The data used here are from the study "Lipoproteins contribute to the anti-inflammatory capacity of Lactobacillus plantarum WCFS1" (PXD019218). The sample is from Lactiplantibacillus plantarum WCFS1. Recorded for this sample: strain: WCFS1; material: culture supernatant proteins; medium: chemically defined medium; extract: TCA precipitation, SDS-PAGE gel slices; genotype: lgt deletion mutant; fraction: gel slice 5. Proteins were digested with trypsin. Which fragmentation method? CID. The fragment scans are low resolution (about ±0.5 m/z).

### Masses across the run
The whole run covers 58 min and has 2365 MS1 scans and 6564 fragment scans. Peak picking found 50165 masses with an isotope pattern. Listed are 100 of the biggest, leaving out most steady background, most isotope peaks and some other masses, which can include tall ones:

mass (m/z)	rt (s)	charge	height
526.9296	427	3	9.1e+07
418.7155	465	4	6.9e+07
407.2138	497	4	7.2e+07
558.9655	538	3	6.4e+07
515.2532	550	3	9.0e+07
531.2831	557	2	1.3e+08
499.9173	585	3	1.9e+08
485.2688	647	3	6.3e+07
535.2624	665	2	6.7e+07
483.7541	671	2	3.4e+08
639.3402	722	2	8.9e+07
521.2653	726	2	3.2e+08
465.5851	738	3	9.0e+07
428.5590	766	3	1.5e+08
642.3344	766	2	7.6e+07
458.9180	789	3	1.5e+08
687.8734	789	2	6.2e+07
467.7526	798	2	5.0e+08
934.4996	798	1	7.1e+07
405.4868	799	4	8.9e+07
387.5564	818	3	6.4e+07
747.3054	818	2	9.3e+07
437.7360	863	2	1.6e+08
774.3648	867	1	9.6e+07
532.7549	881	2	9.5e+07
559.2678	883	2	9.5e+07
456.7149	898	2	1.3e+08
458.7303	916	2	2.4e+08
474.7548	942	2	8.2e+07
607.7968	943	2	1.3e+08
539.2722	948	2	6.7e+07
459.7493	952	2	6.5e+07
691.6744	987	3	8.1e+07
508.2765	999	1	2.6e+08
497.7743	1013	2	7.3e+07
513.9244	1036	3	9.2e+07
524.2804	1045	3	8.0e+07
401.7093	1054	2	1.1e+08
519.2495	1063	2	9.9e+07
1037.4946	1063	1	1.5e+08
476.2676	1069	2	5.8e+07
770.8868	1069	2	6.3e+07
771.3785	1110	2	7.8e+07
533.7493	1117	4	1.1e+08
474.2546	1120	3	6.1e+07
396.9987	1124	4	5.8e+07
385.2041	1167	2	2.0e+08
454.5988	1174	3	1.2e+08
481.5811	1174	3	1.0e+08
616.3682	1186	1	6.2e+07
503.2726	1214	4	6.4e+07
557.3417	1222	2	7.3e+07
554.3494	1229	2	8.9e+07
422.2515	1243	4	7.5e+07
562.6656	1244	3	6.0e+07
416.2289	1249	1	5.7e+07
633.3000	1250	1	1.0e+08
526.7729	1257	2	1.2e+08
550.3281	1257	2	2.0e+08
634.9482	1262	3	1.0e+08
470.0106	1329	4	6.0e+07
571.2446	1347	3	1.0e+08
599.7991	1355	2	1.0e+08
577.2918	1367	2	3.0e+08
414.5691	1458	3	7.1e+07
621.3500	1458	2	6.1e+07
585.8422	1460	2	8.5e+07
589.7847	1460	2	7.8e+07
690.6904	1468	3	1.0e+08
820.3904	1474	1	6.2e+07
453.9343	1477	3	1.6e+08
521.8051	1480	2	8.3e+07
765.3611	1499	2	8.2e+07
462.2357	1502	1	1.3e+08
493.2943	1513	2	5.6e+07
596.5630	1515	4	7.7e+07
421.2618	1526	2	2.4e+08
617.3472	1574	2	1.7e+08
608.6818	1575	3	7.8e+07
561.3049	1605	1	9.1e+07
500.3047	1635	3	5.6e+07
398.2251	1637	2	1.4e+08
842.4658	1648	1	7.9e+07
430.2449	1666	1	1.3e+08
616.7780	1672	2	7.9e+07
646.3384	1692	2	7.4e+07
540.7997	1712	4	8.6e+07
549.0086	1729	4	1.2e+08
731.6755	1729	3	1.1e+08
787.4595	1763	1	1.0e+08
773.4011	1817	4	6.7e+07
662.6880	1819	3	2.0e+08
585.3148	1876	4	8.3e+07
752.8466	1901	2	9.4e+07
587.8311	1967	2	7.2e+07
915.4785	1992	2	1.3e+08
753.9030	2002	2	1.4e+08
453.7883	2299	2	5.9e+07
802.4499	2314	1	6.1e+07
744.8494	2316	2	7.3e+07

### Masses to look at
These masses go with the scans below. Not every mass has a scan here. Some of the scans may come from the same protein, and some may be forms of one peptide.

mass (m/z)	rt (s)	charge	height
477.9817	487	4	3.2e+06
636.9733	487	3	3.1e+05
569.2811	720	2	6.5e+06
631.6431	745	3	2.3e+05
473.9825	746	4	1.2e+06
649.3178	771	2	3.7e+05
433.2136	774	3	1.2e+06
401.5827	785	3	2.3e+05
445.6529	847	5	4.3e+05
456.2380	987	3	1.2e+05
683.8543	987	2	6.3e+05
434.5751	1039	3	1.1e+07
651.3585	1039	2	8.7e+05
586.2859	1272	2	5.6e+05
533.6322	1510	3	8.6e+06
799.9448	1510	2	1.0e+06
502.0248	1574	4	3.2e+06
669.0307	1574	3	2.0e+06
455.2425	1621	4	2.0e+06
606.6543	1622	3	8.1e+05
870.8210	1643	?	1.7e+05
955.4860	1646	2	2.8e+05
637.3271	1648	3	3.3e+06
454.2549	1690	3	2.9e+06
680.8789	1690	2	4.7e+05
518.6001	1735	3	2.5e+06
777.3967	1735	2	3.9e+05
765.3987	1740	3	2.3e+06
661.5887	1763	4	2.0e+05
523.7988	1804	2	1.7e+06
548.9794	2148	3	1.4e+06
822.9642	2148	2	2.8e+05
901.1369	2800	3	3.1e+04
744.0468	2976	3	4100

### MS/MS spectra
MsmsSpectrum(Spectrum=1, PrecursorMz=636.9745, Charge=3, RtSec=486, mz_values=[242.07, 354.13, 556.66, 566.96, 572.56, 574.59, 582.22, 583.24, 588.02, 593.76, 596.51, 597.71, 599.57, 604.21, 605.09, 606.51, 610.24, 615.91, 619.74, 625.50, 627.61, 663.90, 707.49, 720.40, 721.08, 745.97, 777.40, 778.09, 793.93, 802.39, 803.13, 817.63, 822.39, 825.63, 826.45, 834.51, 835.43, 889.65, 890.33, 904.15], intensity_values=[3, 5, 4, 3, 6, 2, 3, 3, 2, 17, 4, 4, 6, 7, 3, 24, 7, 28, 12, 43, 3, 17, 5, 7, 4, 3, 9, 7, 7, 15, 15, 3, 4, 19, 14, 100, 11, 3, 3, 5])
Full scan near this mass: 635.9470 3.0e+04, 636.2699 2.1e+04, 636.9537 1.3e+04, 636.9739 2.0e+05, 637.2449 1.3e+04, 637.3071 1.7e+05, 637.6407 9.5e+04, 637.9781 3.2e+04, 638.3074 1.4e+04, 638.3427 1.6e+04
Shortlist: {"LQNNIDNM[Oxidation]KDSSEKTR": "99%"}
Matched peaks:
mz,ion
834.51,y14^2+
606.51,y10^2+
825.63,y14-H2O^2+
663.90,y11^2+
777.40,y13^2+
720.40,y12^2+
707.49,y6
822.39,y7
242.07,b2
583.24,b5
817.63,b14^2+

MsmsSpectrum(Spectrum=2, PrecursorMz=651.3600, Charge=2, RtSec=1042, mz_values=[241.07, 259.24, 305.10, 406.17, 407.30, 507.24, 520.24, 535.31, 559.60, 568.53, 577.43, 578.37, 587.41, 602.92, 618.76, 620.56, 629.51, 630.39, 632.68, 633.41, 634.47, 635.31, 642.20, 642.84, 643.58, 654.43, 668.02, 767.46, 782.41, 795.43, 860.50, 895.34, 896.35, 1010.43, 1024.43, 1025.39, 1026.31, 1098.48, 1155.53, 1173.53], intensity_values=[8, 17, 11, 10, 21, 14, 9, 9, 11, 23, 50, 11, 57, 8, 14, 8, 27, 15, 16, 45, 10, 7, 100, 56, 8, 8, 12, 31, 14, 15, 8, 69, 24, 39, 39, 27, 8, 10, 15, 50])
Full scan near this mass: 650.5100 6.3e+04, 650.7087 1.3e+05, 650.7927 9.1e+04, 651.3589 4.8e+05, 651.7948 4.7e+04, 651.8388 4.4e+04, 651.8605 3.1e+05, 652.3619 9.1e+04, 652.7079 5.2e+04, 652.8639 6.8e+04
Shortlist: {"KYDKLFTTTGK": "99%"}
Matched peaks:
mz,ion
642.20,precursor-H2O^2+
895.34,y8
587.41,y10^2+
1173.53,y10
1010.43,y9
767.46,y7
407.30,b3
1155.53,b10
795.43,b6
507.24,y5
305.10,y3
1098.48,b9
406.17,y4
535.31,b4
654.43,y6

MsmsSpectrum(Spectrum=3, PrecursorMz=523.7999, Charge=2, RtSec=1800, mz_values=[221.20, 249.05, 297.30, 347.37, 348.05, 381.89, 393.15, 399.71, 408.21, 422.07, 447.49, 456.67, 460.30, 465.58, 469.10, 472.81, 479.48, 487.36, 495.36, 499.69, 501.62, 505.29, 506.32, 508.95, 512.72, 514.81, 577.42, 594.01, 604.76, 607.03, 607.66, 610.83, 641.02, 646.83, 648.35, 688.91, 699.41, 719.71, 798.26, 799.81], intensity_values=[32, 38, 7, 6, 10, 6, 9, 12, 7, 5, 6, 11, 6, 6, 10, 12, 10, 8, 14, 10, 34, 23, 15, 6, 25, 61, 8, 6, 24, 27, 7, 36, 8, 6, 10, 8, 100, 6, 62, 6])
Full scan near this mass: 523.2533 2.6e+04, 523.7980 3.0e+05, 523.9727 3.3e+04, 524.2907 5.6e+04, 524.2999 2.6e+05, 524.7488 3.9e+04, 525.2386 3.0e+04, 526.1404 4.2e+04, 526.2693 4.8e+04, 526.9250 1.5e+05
Shortlist: {"TFVPQDLVK": "85%"}
Matched peaks:
mz,ion
699.41,y6
798.26,y7
514.81,precursor-H2O^2+
249.05,b2
221.20,a2
399.71,y7^2+
348.05,b3

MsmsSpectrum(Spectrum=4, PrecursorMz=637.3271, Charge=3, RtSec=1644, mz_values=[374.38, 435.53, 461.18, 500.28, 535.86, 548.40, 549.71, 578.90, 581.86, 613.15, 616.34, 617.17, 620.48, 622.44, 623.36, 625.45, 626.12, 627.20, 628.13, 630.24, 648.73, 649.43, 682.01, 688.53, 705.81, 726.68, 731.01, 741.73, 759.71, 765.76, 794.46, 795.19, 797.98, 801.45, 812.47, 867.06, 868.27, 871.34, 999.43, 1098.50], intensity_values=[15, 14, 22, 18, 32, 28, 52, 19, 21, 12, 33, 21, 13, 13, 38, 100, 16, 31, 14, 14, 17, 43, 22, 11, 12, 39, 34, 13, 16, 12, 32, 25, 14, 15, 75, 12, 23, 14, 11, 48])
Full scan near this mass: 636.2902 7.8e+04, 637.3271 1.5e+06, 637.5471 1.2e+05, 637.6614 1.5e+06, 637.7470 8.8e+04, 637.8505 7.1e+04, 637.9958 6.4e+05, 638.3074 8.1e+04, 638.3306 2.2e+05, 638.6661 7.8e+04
Shortlist: {"TNAEKIVDQVYTSSAQR": "99%"}
Matched peaks:
mz,ion
812.47,y7
549.71,b10^2+
1098.50,b10
649.43,y6
627.20,y11^2+
548.40,y5
682.01,b12^2+
461.18,y4
500.28,b9^2+
374.38,y3
871.34,b8
622.44,b11-H2O^2+
999.43,b9

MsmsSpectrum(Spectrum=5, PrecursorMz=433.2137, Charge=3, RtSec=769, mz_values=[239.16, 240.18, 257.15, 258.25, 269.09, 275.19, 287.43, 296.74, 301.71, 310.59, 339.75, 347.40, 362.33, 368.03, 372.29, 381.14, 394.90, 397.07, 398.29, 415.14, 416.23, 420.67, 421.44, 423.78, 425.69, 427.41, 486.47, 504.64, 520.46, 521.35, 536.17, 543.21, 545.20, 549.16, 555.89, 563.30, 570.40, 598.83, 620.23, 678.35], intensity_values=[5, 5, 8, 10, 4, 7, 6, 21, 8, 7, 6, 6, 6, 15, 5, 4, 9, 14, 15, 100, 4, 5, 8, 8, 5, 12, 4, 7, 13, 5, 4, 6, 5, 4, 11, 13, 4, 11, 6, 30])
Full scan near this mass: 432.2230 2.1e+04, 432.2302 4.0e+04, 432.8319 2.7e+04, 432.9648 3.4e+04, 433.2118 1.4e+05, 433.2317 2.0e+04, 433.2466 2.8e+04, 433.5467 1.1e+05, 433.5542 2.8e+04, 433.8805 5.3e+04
Shortlist: {"TGKDFADESTVK": "99%"}
Matched peaks:
mz,ion
678.35,y6
368.03,b7^2+
563.30,y5
427.41,precursor-H2O^3+
598.83,y11^2+
423.78,b8-H2O^2+
339.75,y6^2+
620.23,b6
549.16,b5
570.40,y10^2+

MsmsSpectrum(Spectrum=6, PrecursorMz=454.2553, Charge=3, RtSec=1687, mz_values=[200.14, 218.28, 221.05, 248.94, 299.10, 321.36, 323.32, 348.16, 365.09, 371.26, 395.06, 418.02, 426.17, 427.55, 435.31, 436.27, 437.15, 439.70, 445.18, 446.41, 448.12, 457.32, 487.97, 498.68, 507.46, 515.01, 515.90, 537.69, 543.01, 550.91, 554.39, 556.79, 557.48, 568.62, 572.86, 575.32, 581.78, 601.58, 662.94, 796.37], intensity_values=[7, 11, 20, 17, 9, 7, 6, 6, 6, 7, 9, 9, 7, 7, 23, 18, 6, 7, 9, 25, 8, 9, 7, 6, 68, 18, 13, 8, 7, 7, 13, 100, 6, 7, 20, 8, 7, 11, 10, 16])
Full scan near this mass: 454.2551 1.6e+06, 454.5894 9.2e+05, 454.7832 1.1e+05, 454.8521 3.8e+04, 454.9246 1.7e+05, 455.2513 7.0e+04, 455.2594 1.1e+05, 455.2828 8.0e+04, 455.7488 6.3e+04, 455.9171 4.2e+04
Relative to scan 3, this peptide measures about 314.16 Da heavier. The peaks in common include scan 3's b2 and b3. Shifted by that mass, divided by the ion's charge: that scan's y7^2+ to 556.79 (y10^2+ here).
Shortlist: {"TFVPQDLVKDAK": "99%"}
Matched peaks:
mz,ion
556.79,y10^2+
507.46,y9^2+
221.05,a2
515.01,b9^2+
248.94,b2
218.28,y2
445.18,b4
395.06,y7^2+
448.12,precursor-H2O^3+
348.16,b3

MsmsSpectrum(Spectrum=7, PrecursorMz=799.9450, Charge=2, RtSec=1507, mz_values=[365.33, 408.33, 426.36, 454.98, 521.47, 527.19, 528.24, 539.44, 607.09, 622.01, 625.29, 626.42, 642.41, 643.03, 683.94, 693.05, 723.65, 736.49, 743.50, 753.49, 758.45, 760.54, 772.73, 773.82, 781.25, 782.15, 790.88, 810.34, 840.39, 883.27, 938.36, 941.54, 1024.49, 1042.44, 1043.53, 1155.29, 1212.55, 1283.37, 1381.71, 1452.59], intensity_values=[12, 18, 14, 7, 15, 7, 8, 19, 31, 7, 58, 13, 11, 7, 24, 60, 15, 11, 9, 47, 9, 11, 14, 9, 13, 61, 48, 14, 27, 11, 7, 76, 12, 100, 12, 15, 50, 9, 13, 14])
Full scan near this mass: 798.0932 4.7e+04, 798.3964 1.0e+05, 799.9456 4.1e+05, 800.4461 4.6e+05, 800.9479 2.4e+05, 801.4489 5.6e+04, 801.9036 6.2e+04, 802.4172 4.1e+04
Shortlist: {"LTTAGLTTSKPYFAK": "99%"}
Matched peaks:
mz,ion
1042.44,y9
941.54,y8
693.05,y13^2+
625.29,y5
1212.55,y11
790.88,precursor-H2O^2+
753.49,y6
607.09,y11^2+ or y5-H2O
840.39,y7
683.94,y13-H2O^2+
539.44,b6-H2O
1452.59,b14
426.36,b5-H2O
1381.71,b13
626.42,y5 M+1
365.33,y3
1024.49,y9-H2O
1043.53,y9 M+1
736.49,y6-NH3
642.41,y12^2+
743.50,y14^2+
528.24,y4
527.19,b11-H2O^2+

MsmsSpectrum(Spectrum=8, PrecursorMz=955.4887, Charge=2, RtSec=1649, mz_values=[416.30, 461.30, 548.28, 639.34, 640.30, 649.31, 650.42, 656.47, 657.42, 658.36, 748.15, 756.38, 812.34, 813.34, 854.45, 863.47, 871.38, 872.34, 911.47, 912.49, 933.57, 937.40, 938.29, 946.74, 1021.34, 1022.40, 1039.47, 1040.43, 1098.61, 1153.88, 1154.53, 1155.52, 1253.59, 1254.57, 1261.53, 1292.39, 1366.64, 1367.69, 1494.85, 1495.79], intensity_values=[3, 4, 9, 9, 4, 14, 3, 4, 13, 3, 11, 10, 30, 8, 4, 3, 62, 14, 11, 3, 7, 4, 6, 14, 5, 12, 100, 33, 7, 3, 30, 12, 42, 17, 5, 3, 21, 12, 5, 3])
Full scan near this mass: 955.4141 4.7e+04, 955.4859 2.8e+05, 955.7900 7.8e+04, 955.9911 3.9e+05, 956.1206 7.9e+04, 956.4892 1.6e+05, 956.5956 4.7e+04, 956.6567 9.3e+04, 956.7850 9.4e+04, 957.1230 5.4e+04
The same neutral mass as scan 4, at another charge and at about the same time. Shared peaks include that scan's b8, b10, y4, y5, y6 and y7.
Shortlist: {"TNAEKIVDQVYTSSAQR": "99%"}
Matched peaks:
mz,ion
1039.47,y9
871.38,b8
1253.59,y11
1040.43,y9 M+1
1154.53,y10
812.34,y7
1366.64,y12
1254.57,y11 M+1
946.74,precursor-H2O^2+
872.34,b8 M+1
649.31,y6
657.42,b6
1155.52,y10 M+1
1022.40,y9-NH3
1367.69,y12 M+1
911.47,y8
748.15,y13^2+
756.38,b7
548.28,y5
639.34,b6-H2O
813.34,y7 M+1
1098.61,b10
1261.53,b11
1494.85,y13
1021.34,y9-H2O
854.45,b8-NH3
461.30,y4
416.30,b4
912.49,y8 M+1
650.42,y6 M+1
658.36,b6 M+1
1495.79,y13 M+1

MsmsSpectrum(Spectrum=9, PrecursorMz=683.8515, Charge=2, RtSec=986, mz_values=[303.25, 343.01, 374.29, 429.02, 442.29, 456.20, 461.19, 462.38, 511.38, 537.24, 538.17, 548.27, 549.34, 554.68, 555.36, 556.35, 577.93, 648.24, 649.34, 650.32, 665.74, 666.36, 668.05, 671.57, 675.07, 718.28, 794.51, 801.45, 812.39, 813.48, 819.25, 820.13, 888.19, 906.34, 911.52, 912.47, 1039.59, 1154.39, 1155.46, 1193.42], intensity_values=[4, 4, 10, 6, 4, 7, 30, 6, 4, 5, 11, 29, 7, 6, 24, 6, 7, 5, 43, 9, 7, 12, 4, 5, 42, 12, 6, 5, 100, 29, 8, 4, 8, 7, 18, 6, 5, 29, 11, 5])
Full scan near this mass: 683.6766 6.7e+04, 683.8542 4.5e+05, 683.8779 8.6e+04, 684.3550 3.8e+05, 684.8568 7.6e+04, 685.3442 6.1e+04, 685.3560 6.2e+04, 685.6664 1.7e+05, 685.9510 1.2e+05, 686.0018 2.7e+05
Relative to scan 4, this peptide measures about 543.27 Da lighter. Recurring here: that scan's y3, y4, y5, y6 and y7. Shifted by that mass: scan 4's b9 to 456.20 (b4 here), b10 to 555.36 (b5 here).
Shortlist: {"IVDQVYTSSAQR": "99%"}
Matched peaks:
mz,ion
812.39,y7
649.34,y6
675.07,precursor-H2O^2+
461.19,y4
548.27,y5
813.48,y7 M+1
1154.39,y10
555.36,b5
911.52,y8
718.28,b6
1155.46,y10 M+1
538.17,b5-NH3
374.29,y3
650.32,y6 M+1
819.25,b7
906.34,b8
577.93,y10^2+
456.20,b4
549.34,y5 M+1
794.51,y7-H2O
912.47,y8 M+1
462.38,y4 M+1
556.35,b5 M+1
1039.59,y9
801.45,b7-H2O
537.24,b5-H2O
303.25,y2
820.13,b7 M+1

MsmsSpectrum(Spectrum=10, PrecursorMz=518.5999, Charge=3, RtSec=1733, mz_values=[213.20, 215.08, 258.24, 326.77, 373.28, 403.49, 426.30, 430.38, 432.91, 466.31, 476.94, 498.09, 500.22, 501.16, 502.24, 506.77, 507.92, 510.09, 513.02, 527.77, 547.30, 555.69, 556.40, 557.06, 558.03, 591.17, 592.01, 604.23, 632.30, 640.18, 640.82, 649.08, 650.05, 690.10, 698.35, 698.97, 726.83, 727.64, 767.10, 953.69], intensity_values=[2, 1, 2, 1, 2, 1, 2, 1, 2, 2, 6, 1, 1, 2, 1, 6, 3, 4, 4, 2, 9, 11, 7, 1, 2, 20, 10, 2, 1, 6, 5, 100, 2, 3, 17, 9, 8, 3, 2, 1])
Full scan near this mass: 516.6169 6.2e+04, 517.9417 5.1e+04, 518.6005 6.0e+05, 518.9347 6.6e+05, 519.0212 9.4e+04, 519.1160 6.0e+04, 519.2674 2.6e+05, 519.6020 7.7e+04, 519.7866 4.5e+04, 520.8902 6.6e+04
Shortlist: {"TGVDAGTWNHIINR": "99%"}
Matched peaks:
mz,ion
649.08,y11^2+
591.17,y10^2+
698.35,y12^2+
555.69,y9^2+
726.83,y13^2+
476.94,y7^2+
501.16,b6
426.30,b5-H2O
373.28,b4

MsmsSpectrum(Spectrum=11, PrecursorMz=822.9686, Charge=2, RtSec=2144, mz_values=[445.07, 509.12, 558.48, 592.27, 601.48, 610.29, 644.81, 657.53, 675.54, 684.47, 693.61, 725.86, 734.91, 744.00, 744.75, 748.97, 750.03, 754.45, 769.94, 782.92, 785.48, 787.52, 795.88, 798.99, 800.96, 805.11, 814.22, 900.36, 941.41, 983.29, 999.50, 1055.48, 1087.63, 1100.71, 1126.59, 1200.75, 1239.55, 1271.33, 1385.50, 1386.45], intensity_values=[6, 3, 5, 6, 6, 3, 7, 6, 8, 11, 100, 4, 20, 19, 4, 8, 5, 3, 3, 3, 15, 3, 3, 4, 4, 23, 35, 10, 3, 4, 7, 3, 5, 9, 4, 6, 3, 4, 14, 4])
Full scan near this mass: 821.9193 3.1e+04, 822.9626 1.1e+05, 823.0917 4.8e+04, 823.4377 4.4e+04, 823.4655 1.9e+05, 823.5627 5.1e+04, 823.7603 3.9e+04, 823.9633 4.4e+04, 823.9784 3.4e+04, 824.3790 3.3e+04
Shortlist: {"ASTPSTTVDKVLANLK": "99%"}
Matched peaks:
mz,ion
693.61,y13^2+ or b14^2+
814.22,precursor-H2O^2+
734.91,y14-H2O^2+
744.00,y14^2+
785.48,y7
1385.50,b14 or y13
684.47,y13-H2O^2+ or b14-H2O^2+
900.36,y8
1100.71,y10
999.50,y9
644.81,y12^2+
445.07,y4
1200.75,b12
657.53,y6
1087.63,b11
558.48,y5
787.52,y15^2+

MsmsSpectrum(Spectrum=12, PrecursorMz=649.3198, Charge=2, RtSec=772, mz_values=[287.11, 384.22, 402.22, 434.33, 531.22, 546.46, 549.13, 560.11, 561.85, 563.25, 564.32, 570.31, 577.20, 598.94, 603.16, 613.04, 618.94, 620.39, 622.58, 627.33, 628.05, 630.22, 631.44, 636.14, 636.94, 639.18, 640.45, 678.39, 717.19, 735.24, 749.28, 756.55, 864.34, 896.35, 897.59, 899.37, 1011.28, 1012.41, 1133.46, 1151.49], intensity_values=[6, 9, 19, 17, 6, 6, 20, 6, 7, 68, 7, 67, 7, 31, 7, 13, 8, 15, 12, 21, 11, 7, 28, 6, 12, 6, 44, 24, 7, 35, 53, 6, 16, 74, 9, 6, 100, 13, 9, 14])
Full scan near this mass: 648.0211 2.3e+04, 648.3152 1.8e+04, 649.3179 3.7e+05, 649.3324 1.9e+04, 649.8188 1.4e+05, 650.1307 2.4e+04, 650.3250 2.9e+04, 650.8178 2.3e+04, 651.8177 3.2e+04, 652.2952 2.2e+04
Same neutral mass as scan 5, in a different charge state and at about the same time. Shared peaks include scan 5's b5, b6, y5, y6, y10^2+ and y11^2+.
Shortlist: {"TGKDFADESTVK": "99%"}
Matched peaks:
mz,ion
1011.28,y9
896.35,y8
563.25,y5
570.31,y10^2+
749.28,y7
640.45,precursor-H2O^2+
735.24,b7
598.94,y11^2+
678.39,y6
549.13,b5
402.22,b4
434.33,y4
864.34,b8
620.39,b6
1151.49,b11
1012.41,y9 M+1
384.22,b4-H2O
1133.46,b11-H2O
603.16,b6-NH3
564.32,y5 M+1
717.19,b7-H2O
531.22,b5-H2O
287.11,b3

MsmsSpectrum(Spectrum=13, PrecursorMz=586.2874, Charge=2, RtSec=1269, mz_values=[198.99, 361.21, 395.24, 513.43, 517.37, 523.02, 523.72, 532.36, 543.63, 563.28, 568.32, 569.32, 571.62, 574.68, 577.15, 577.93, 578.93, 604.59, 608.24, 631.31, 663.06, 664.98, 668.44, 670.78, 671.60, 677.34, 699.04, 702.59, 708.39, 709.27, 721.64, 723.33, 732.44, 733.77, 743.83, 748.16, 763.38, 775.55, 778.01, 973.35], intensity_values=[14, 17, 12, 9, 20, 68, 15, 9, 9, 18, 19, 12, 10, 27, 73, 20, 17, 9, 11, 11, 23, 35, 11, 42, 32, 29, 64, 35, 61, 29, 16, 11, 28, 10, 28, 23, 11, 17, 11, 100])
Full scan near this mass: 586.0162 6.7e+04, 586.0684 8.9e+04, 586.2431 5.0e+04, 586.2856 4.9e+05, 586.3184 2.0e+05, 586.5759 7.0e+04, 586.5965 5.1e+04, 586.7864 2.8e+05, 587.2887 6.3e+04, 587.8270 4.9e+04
Shortlist: {"VVSYDADFQK": "50%"}
Matched peaks:
mz,ion
973.35,y8
577.15,precursor-H2O^2+
732.44,b7-H2O
198.99,b2
723.33,y6
608.24,y5

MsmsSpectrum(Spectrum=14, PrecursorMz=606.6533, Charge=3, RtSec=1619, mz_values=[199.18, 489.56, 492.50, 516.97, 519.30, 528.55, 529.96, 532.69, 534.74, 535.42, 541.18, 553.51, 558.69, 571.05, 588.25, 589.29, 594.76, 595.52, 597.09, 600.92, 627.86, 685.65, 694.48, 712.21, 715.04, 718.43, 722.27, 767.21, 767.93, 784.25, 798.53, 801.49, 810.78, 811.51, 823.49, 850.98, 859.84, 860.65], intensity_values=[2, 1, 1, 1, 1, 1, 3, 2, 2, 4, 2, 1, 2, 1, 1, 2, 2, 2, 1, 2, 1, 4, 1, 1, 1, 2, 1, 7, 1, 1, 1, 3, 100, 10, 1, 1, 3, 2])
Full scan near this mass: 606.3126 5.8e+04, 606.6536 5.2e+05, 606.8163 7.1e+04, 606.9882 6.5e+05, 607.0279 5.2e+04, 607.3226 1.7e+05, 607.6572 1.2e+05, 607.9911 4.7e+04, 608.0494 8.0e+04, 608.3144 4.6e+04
Shortlist: {"VVSYDADFQKLYNKK": "99%"}
Matched peaks:
mz,ion
810.78,y13^2+
767.21,y12^2+
685.65,y11^2+
859.84,y14^2+
801.49,y13-H2O^2+
600.92,precursor-H2O^3+

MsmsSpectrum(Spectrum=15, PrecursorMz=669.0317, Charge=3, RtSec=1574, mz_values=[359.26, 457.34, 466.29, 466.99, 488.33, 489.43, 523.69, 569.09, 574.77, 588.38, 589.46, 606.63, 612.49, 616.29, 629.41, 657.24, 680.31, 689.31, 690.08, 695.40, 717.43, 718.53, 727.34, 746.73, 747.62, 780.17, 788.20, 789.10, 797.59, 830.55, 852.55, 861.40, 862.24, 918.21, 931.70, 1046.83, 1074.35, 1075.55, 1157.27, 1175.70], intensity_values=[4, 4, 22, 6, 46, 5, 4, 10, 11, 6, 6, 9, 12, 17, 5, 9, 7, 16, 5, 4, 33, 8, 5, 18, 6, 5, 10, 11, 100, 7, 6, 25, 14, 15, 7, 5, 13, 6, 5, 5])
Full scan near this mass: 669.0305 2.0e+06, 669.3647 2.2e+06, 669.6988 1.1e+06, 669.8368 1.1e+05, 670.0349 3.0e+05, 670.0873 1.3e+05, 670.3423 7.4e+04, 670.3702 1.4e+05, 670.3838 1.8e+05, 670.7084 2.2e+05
Shortlist: {"GLLKTDVTMDTITKGQQR": "99%"}
Matched peaks:
mz,ion
797.59,y14^2+
488.33,y4
717.43,y6
861.40,y15^2+
466.29,y8^2+
746.73,y13^2+
616.29,y5
689.31,y12^2+
918.21,y16^2+
1074.35,b10
612.49,y16^3+
574.77,y15^3+
788.20,b15^2+
718.53,y6 M+1
830.55,y7
931.70,y8
588.38,b11^2+
1075.55,b10 M+1
489.43,y4 M+1
1175.70,b11
727.34,b7
359.26,y6^2+
695.40,b13^2+
523.69,y9^2+

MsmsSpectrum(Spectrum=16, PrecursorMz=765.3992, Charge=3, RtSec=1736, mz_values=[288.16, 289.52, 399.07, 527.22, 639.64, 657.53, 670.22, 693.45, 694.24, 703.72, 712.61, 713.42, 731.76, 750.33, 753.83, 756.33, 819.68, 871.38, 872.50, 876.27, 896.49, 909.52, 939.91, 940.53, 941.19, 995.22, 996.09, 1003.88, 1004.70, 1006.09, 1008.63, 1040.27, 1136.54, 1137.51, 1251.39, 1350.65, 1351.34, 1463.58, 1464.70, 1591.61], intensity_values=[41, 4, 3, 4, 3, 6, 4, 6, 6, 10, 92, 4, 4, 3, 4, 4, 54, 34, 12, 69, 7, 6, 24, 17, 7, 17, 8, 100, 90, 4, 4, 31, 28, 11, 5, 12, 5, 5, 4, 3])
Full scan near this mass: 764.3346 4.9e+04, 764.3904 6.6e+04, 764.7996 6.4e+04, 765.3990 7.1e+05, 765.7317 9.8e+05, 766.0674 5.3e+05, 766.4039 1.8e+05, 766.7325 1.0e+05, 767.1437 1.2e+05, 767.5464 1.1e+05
Relative to scan 8, the neutral mass is about 384.21 Da heavier. Shared peaks include scan 8's b6, b7 and b8. Shifted by that mass, divided by the ion's charge: scan 8's y13^2+ to 939.91 (y16^2+ here).
Shortlist: {"TNAEKIVDQVYTSSAQRDLR": "90%"}
Matched peaks:
mz,ion
1003.88,b18^2+
712.61,y12^2+
876.27,y15^2+
819.68,y14^2+
288.16,y2
871.38,b8
1040.27,y18^2+
939.91,y16^2+
995.22,b18-H2O^2+
872.50,b8 M+1
703.72,y12-H2O^2+ or y12-NH3^2+
657.53,b6
731.76,y19^3+
527.22,b5-NH3
756.33,b7
399.07,b4-NH3

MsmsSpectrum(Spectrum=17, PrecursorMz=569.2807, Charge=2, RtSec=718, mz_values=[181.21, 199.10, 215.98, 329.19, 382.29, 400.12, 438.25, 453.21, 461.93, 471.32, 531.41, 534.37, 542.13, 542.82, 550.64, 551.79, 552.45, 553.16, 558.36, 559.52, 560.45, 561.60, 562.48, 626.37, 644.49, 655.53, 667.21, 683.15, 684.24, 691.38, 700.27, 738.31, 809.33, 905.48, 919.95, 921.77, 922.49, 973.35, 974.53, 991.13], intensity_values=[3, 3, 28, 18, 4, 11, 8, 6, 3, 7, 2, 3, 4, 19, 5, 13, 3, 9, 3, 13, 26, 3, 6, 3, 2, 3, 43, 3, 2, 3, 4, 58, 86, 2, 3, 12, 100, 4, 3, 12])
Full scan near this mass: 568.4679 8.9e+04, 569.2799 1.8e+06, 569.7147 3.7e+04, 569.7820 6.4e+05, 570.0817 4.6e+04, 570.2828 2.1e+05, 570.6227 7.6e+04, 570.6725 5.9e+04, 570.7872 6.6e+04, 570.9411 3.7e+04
Shortlist: {"SQLAANDYQK": "99%"}
Matched peaks:
mz,ion
922.49,y8
809.33,y7
738.31,y6
667.21,y5
215.98,b2
560.45,precursor-H2O^2+
329.19,b3
991.13,b9
400.12,b4
553.16,y4
438.25,y3
471.32,b5
453.21,b5-H2O
382.29,b4-H2O
973.35,b9-H2O
700.27,b7
461.93,y8^2+
683.15,b7-NH3
199.10,b2-NH3
974.53,b9-H2O M+1
905.48,y8-NH3

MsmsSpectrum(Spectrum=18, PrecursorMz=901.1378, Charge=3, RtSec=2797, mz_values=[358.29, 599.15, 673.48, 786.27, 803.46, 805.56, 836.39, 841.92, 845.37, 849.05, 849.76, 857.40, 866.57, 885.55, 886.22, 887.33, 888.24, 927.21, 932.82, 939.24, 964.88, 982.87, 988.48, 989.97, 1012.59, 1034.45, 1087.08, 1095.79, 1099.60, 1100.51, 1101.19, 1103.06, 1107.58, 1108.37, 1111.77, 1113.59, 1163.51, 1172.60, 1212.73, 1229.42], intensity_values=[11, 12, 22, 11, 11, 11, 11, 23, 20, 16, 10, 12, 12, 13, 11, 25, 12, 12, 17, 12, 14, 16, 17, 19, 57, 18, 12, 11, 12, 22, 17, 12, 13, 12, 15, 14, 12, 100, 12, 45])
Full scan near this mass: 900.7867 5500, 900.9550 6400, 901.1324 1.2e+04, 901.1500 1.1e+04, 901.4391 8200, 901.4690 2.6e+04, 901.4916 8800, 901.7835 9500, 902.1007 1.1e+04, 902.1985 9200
Shortlist: {"TIMKDQGITPLYQTVYSYLQNPK": "99%"}
Matched peaks:
mz,ion
1172.60,b20^2+
1012.59,y8
1229.42,b21^2+
887.33,b8
845.37,b15^2+
988.48,b9
1111.77,y9
964.88,y16^2+
1099.60,b19-H2O^2+
599.15,y5
1212.73,y10
1163.51,b20-H2O^2+
857.40,y14^2+
888.24,b8 M+1
927.21,b16^2+
786.27,y20^3+
358.29,y3
836.39,b15-H2O^2+

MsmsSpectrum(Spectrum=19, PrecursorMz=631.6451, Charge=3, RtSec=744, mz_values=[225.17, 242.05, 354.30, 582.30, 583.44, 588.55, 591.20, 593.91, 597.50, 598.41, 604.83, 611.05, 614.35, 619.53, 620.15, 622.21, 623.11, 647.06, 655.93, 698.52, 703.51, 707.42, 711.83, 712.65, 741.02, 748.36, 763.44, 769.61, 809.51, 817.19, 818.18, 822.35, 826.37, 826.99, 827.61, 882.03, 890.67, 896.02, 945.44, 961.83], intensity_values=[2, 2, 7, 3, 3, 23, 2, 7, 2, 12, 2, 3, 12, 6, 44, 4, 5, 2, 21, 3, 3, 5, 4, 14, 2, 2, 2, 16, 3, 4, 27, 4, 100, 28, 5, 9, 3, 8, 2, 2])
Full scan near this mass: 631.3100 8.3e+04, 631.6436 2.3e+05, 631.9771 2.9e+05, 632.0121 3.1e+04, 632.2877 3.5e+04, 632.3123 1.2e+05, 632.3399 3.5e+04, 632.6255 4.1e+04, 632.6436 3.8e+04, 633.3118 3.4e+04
Against scan 1, this peptide measures about 15.99 Da lighter. Shared peaks include scan 1's b2, b5, y6 and y7. Shifted by that mass, divided by the ion's charge: scan 1's b14^2+ to 809.51, y10^2+ to 598.41, y11^2+ to 655.93, y12^2+ to 712.65, y13^2+ to 769.61.
Shortlist: {"LQNNIDNMKDSSEKTR": "99%"}
Matched peaks:
mz,ion
826.37,y14^2+
620.15,y5
655.93,y11^2+
769.61,y13^2+
712.65,y12^2+
598.41,y10^2+
354.30,y6^2+
707.42,y6
822.35,y7
809.51,b14^2+
583.44,b5
890.67,y15^2+
698.52,b6
225.17,b2-NH3
242.05,b2

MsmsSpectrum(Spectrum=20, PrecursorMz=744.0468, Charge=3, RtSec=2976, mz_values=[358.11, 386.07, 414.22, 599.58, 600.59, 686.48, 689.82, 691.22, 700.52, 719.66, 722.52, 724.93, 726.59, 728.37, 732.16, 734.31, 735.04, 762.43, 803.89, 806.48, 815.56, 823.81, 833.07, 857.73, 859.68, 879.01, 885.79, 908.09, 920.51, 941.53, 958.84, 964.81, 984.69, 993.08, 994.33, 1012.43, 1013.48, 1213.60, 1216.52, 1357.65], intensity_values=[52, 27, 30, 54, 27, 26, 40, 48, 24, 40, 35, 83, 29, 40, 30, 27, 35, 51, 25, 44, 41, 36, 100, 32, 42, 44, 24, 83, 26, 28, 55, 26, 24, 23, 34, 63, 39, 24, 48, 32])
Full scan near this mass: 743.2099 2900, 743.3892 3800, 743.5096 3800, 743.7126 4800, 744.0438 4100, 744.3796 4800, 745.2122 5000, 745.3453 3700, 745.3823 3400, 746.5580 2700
Shortlist: {"DQGITPLYQTVYSYLQNPK selected as M+2": "60%", "DQGITPLYQ[Deamidated]TVYSYLQNPK selected as M+1": "20%", "DQ[Deamidated]GITPLYQTVYSYLQNPK selected as M+1": "15%"}
Matched peaks (top candidate):
mz,ion
908.09,y15^2+
724.93,b13-H2O^2+
1012.43,y8
599.58,y5 or b11-H2O^2+
358.11,y3
762.43,y6
1216.52,b11
806.48,b14-H2O^2+
815.56,b14^2+
1013.48,y8 M+1
857.73,y14^2+
414.22,b4
386.07,a4
734.31,b13^2+
964.81,y16^2+
993.08,y17^2+ or b17^2+

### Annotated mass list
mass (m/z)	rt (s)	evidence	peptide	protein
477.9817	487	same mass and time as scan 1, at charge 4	LQNNIDNM[Oxidation]KDSSEKTR	Serine-rich adhesin for platelets (F9URQ9)
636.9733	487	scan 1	LQNNIDNM[Oxidation]KDSSEKTR	Serine-rich adhesin for platelets (F9URQ9)
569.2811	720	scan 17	SQLAANDYQK	Serine-rich adhesin for platelets (F9URQ9)
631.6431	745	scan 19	LQNNIDNMKDSSEKTR	Serine-rich adhesin for platelets (F9URQ9)
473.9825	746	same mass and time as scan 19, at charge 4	LQNNIDNMKDSSEKTR	Serine-rich adhesin for platelets (F9URQ9)
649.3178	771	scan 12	TGKDFADESTVK	Oligopeptide ABC transporter, substrate binding protein (F9UM05)
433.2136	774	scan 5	TGKDFADESTVK	Oligopeptide ABC transporter, substrate binding protein (F9UM05)
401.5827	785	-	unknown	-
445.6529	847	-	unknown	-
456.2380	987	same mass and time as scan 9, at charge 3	IVDQVYTSSAQR	Serine-rich adhesin for platelets (F9URQ9)
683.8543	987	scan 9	IVDQVYTSSAQR	Serine-rich adhesin for platelets (F9URQ9)
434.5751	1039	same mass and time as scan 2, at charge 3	KYDKLFTTTGK	Serine-rich adhesin for platelets (F9URQ9)
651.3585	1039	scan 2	KYDKLFTTTGK	Serine-rich adhesin for platelets (F9URQ9)
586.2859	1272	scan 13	VVSYDADFQK (uncertain)	Serine-rich adhesin for platelets (F9URQ9), if the peptide is right
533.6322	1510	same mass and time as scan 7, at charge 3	LTTAGLTTSKPYFAK	Serine-rich adhesin for platelets (F9URQ9)
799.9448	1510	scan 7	LTTAGLTTSKPYFAK	Serine-rich adhesin for platelets (F9URQ9)
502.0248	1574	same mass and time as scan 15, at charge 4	GLLKTDVTMDTITKGQQR	Serine-rich adhesin for platelets (F9URQ9)
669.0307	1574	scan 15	GLLKTDVTMDTITKGQQR	Serine-rich adhesin for platelets (F9URQ9)
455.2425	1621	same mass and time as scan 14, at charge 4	VVSYDADFQKLYNKK	Serine-rich adhesin for platelets (F9URQ9)
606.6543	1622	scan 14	VVSYDADFQKLYNKK	Serine-rich adhesin for platelets (F9URQ9)
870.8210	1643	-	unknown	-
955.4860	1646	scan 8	TNAEKIVDQVYTSSAQR	Serine-rich adhesin for platelets (F9URQ9)
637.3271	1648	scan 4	TNAEKIVDQVYTSSAQR	Serine-rich adhesin for platelets (F9URQ9)
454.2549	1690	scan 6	TFVPQDLVKDAK	Oligopeptide ABC transporter, substrate binding protein (F9UM05)
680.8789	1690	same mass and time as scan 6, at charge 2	TFVPQDLVKDAK	Oligopeptide ABC transporter, substrate binding protein (F9UM05)
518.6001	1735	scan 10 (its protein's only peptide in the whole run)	TGVDAGTWNHIINR	Extracellular transglycosylase, with LysM peptidoglycan binding domain (F9USE2) (rests on one peptide)
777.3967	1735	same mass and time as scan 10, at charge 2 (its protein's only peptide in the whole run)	TGVDAGTWNHIINR	Extracellular transglycosylase, with LysM peptidoglycan binding domain (F9USE2) (rests on one peptide)
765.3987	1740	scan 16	TNAEKIVDQVYTSSAQRDLR	Serine-rich adhesin for platelets (F9URQ9)
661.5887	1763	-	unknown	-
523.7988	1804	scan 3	TFVPQDLVK	Oligopeptide ABC transporter, substrate binding protein (F9UM05)
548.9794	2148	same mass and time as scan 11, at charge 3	ASTPSTTVDKVLANLK	Serine-rich adhesin for platelets (F9URQ9)
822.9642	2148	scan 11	ASTPSTTVDKVLANLK	Serine-rich adhesin for platelets (F9URQ9)
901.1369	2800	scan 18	TIMKDQGITPLYQTVYSYLQNPK	Oligopeptide ABC transporter, substrate binding protein (F9UM05)
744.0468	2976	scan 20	DQGITPLYQTVYSYLQNPK selected as M+2 (uncertain)	Oligopeptide ABC transporter, substrate binding protein (F9UM05)

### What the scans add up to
- Scans 1, 2, 4, 7, 8, 9, 11, 14, 15, 16, 17 and 19: 10 peptides of Serine-rich adhesin for platelets (lp_2793, F9URQ9). These scans cover residues 437-456, 467-482, 508-551, 556-570, 575-590 and 596-605 of its 717 residues. Scan 13 may belong here too.
- Scans 3, 5, 6, 12, 18 and 20: 5 peptides of Oligopeptide ABC transporter, substrate binding protein (lp_0783, F9UM05). These scans cover residues 341-364 and 506-528 of its 550 residues.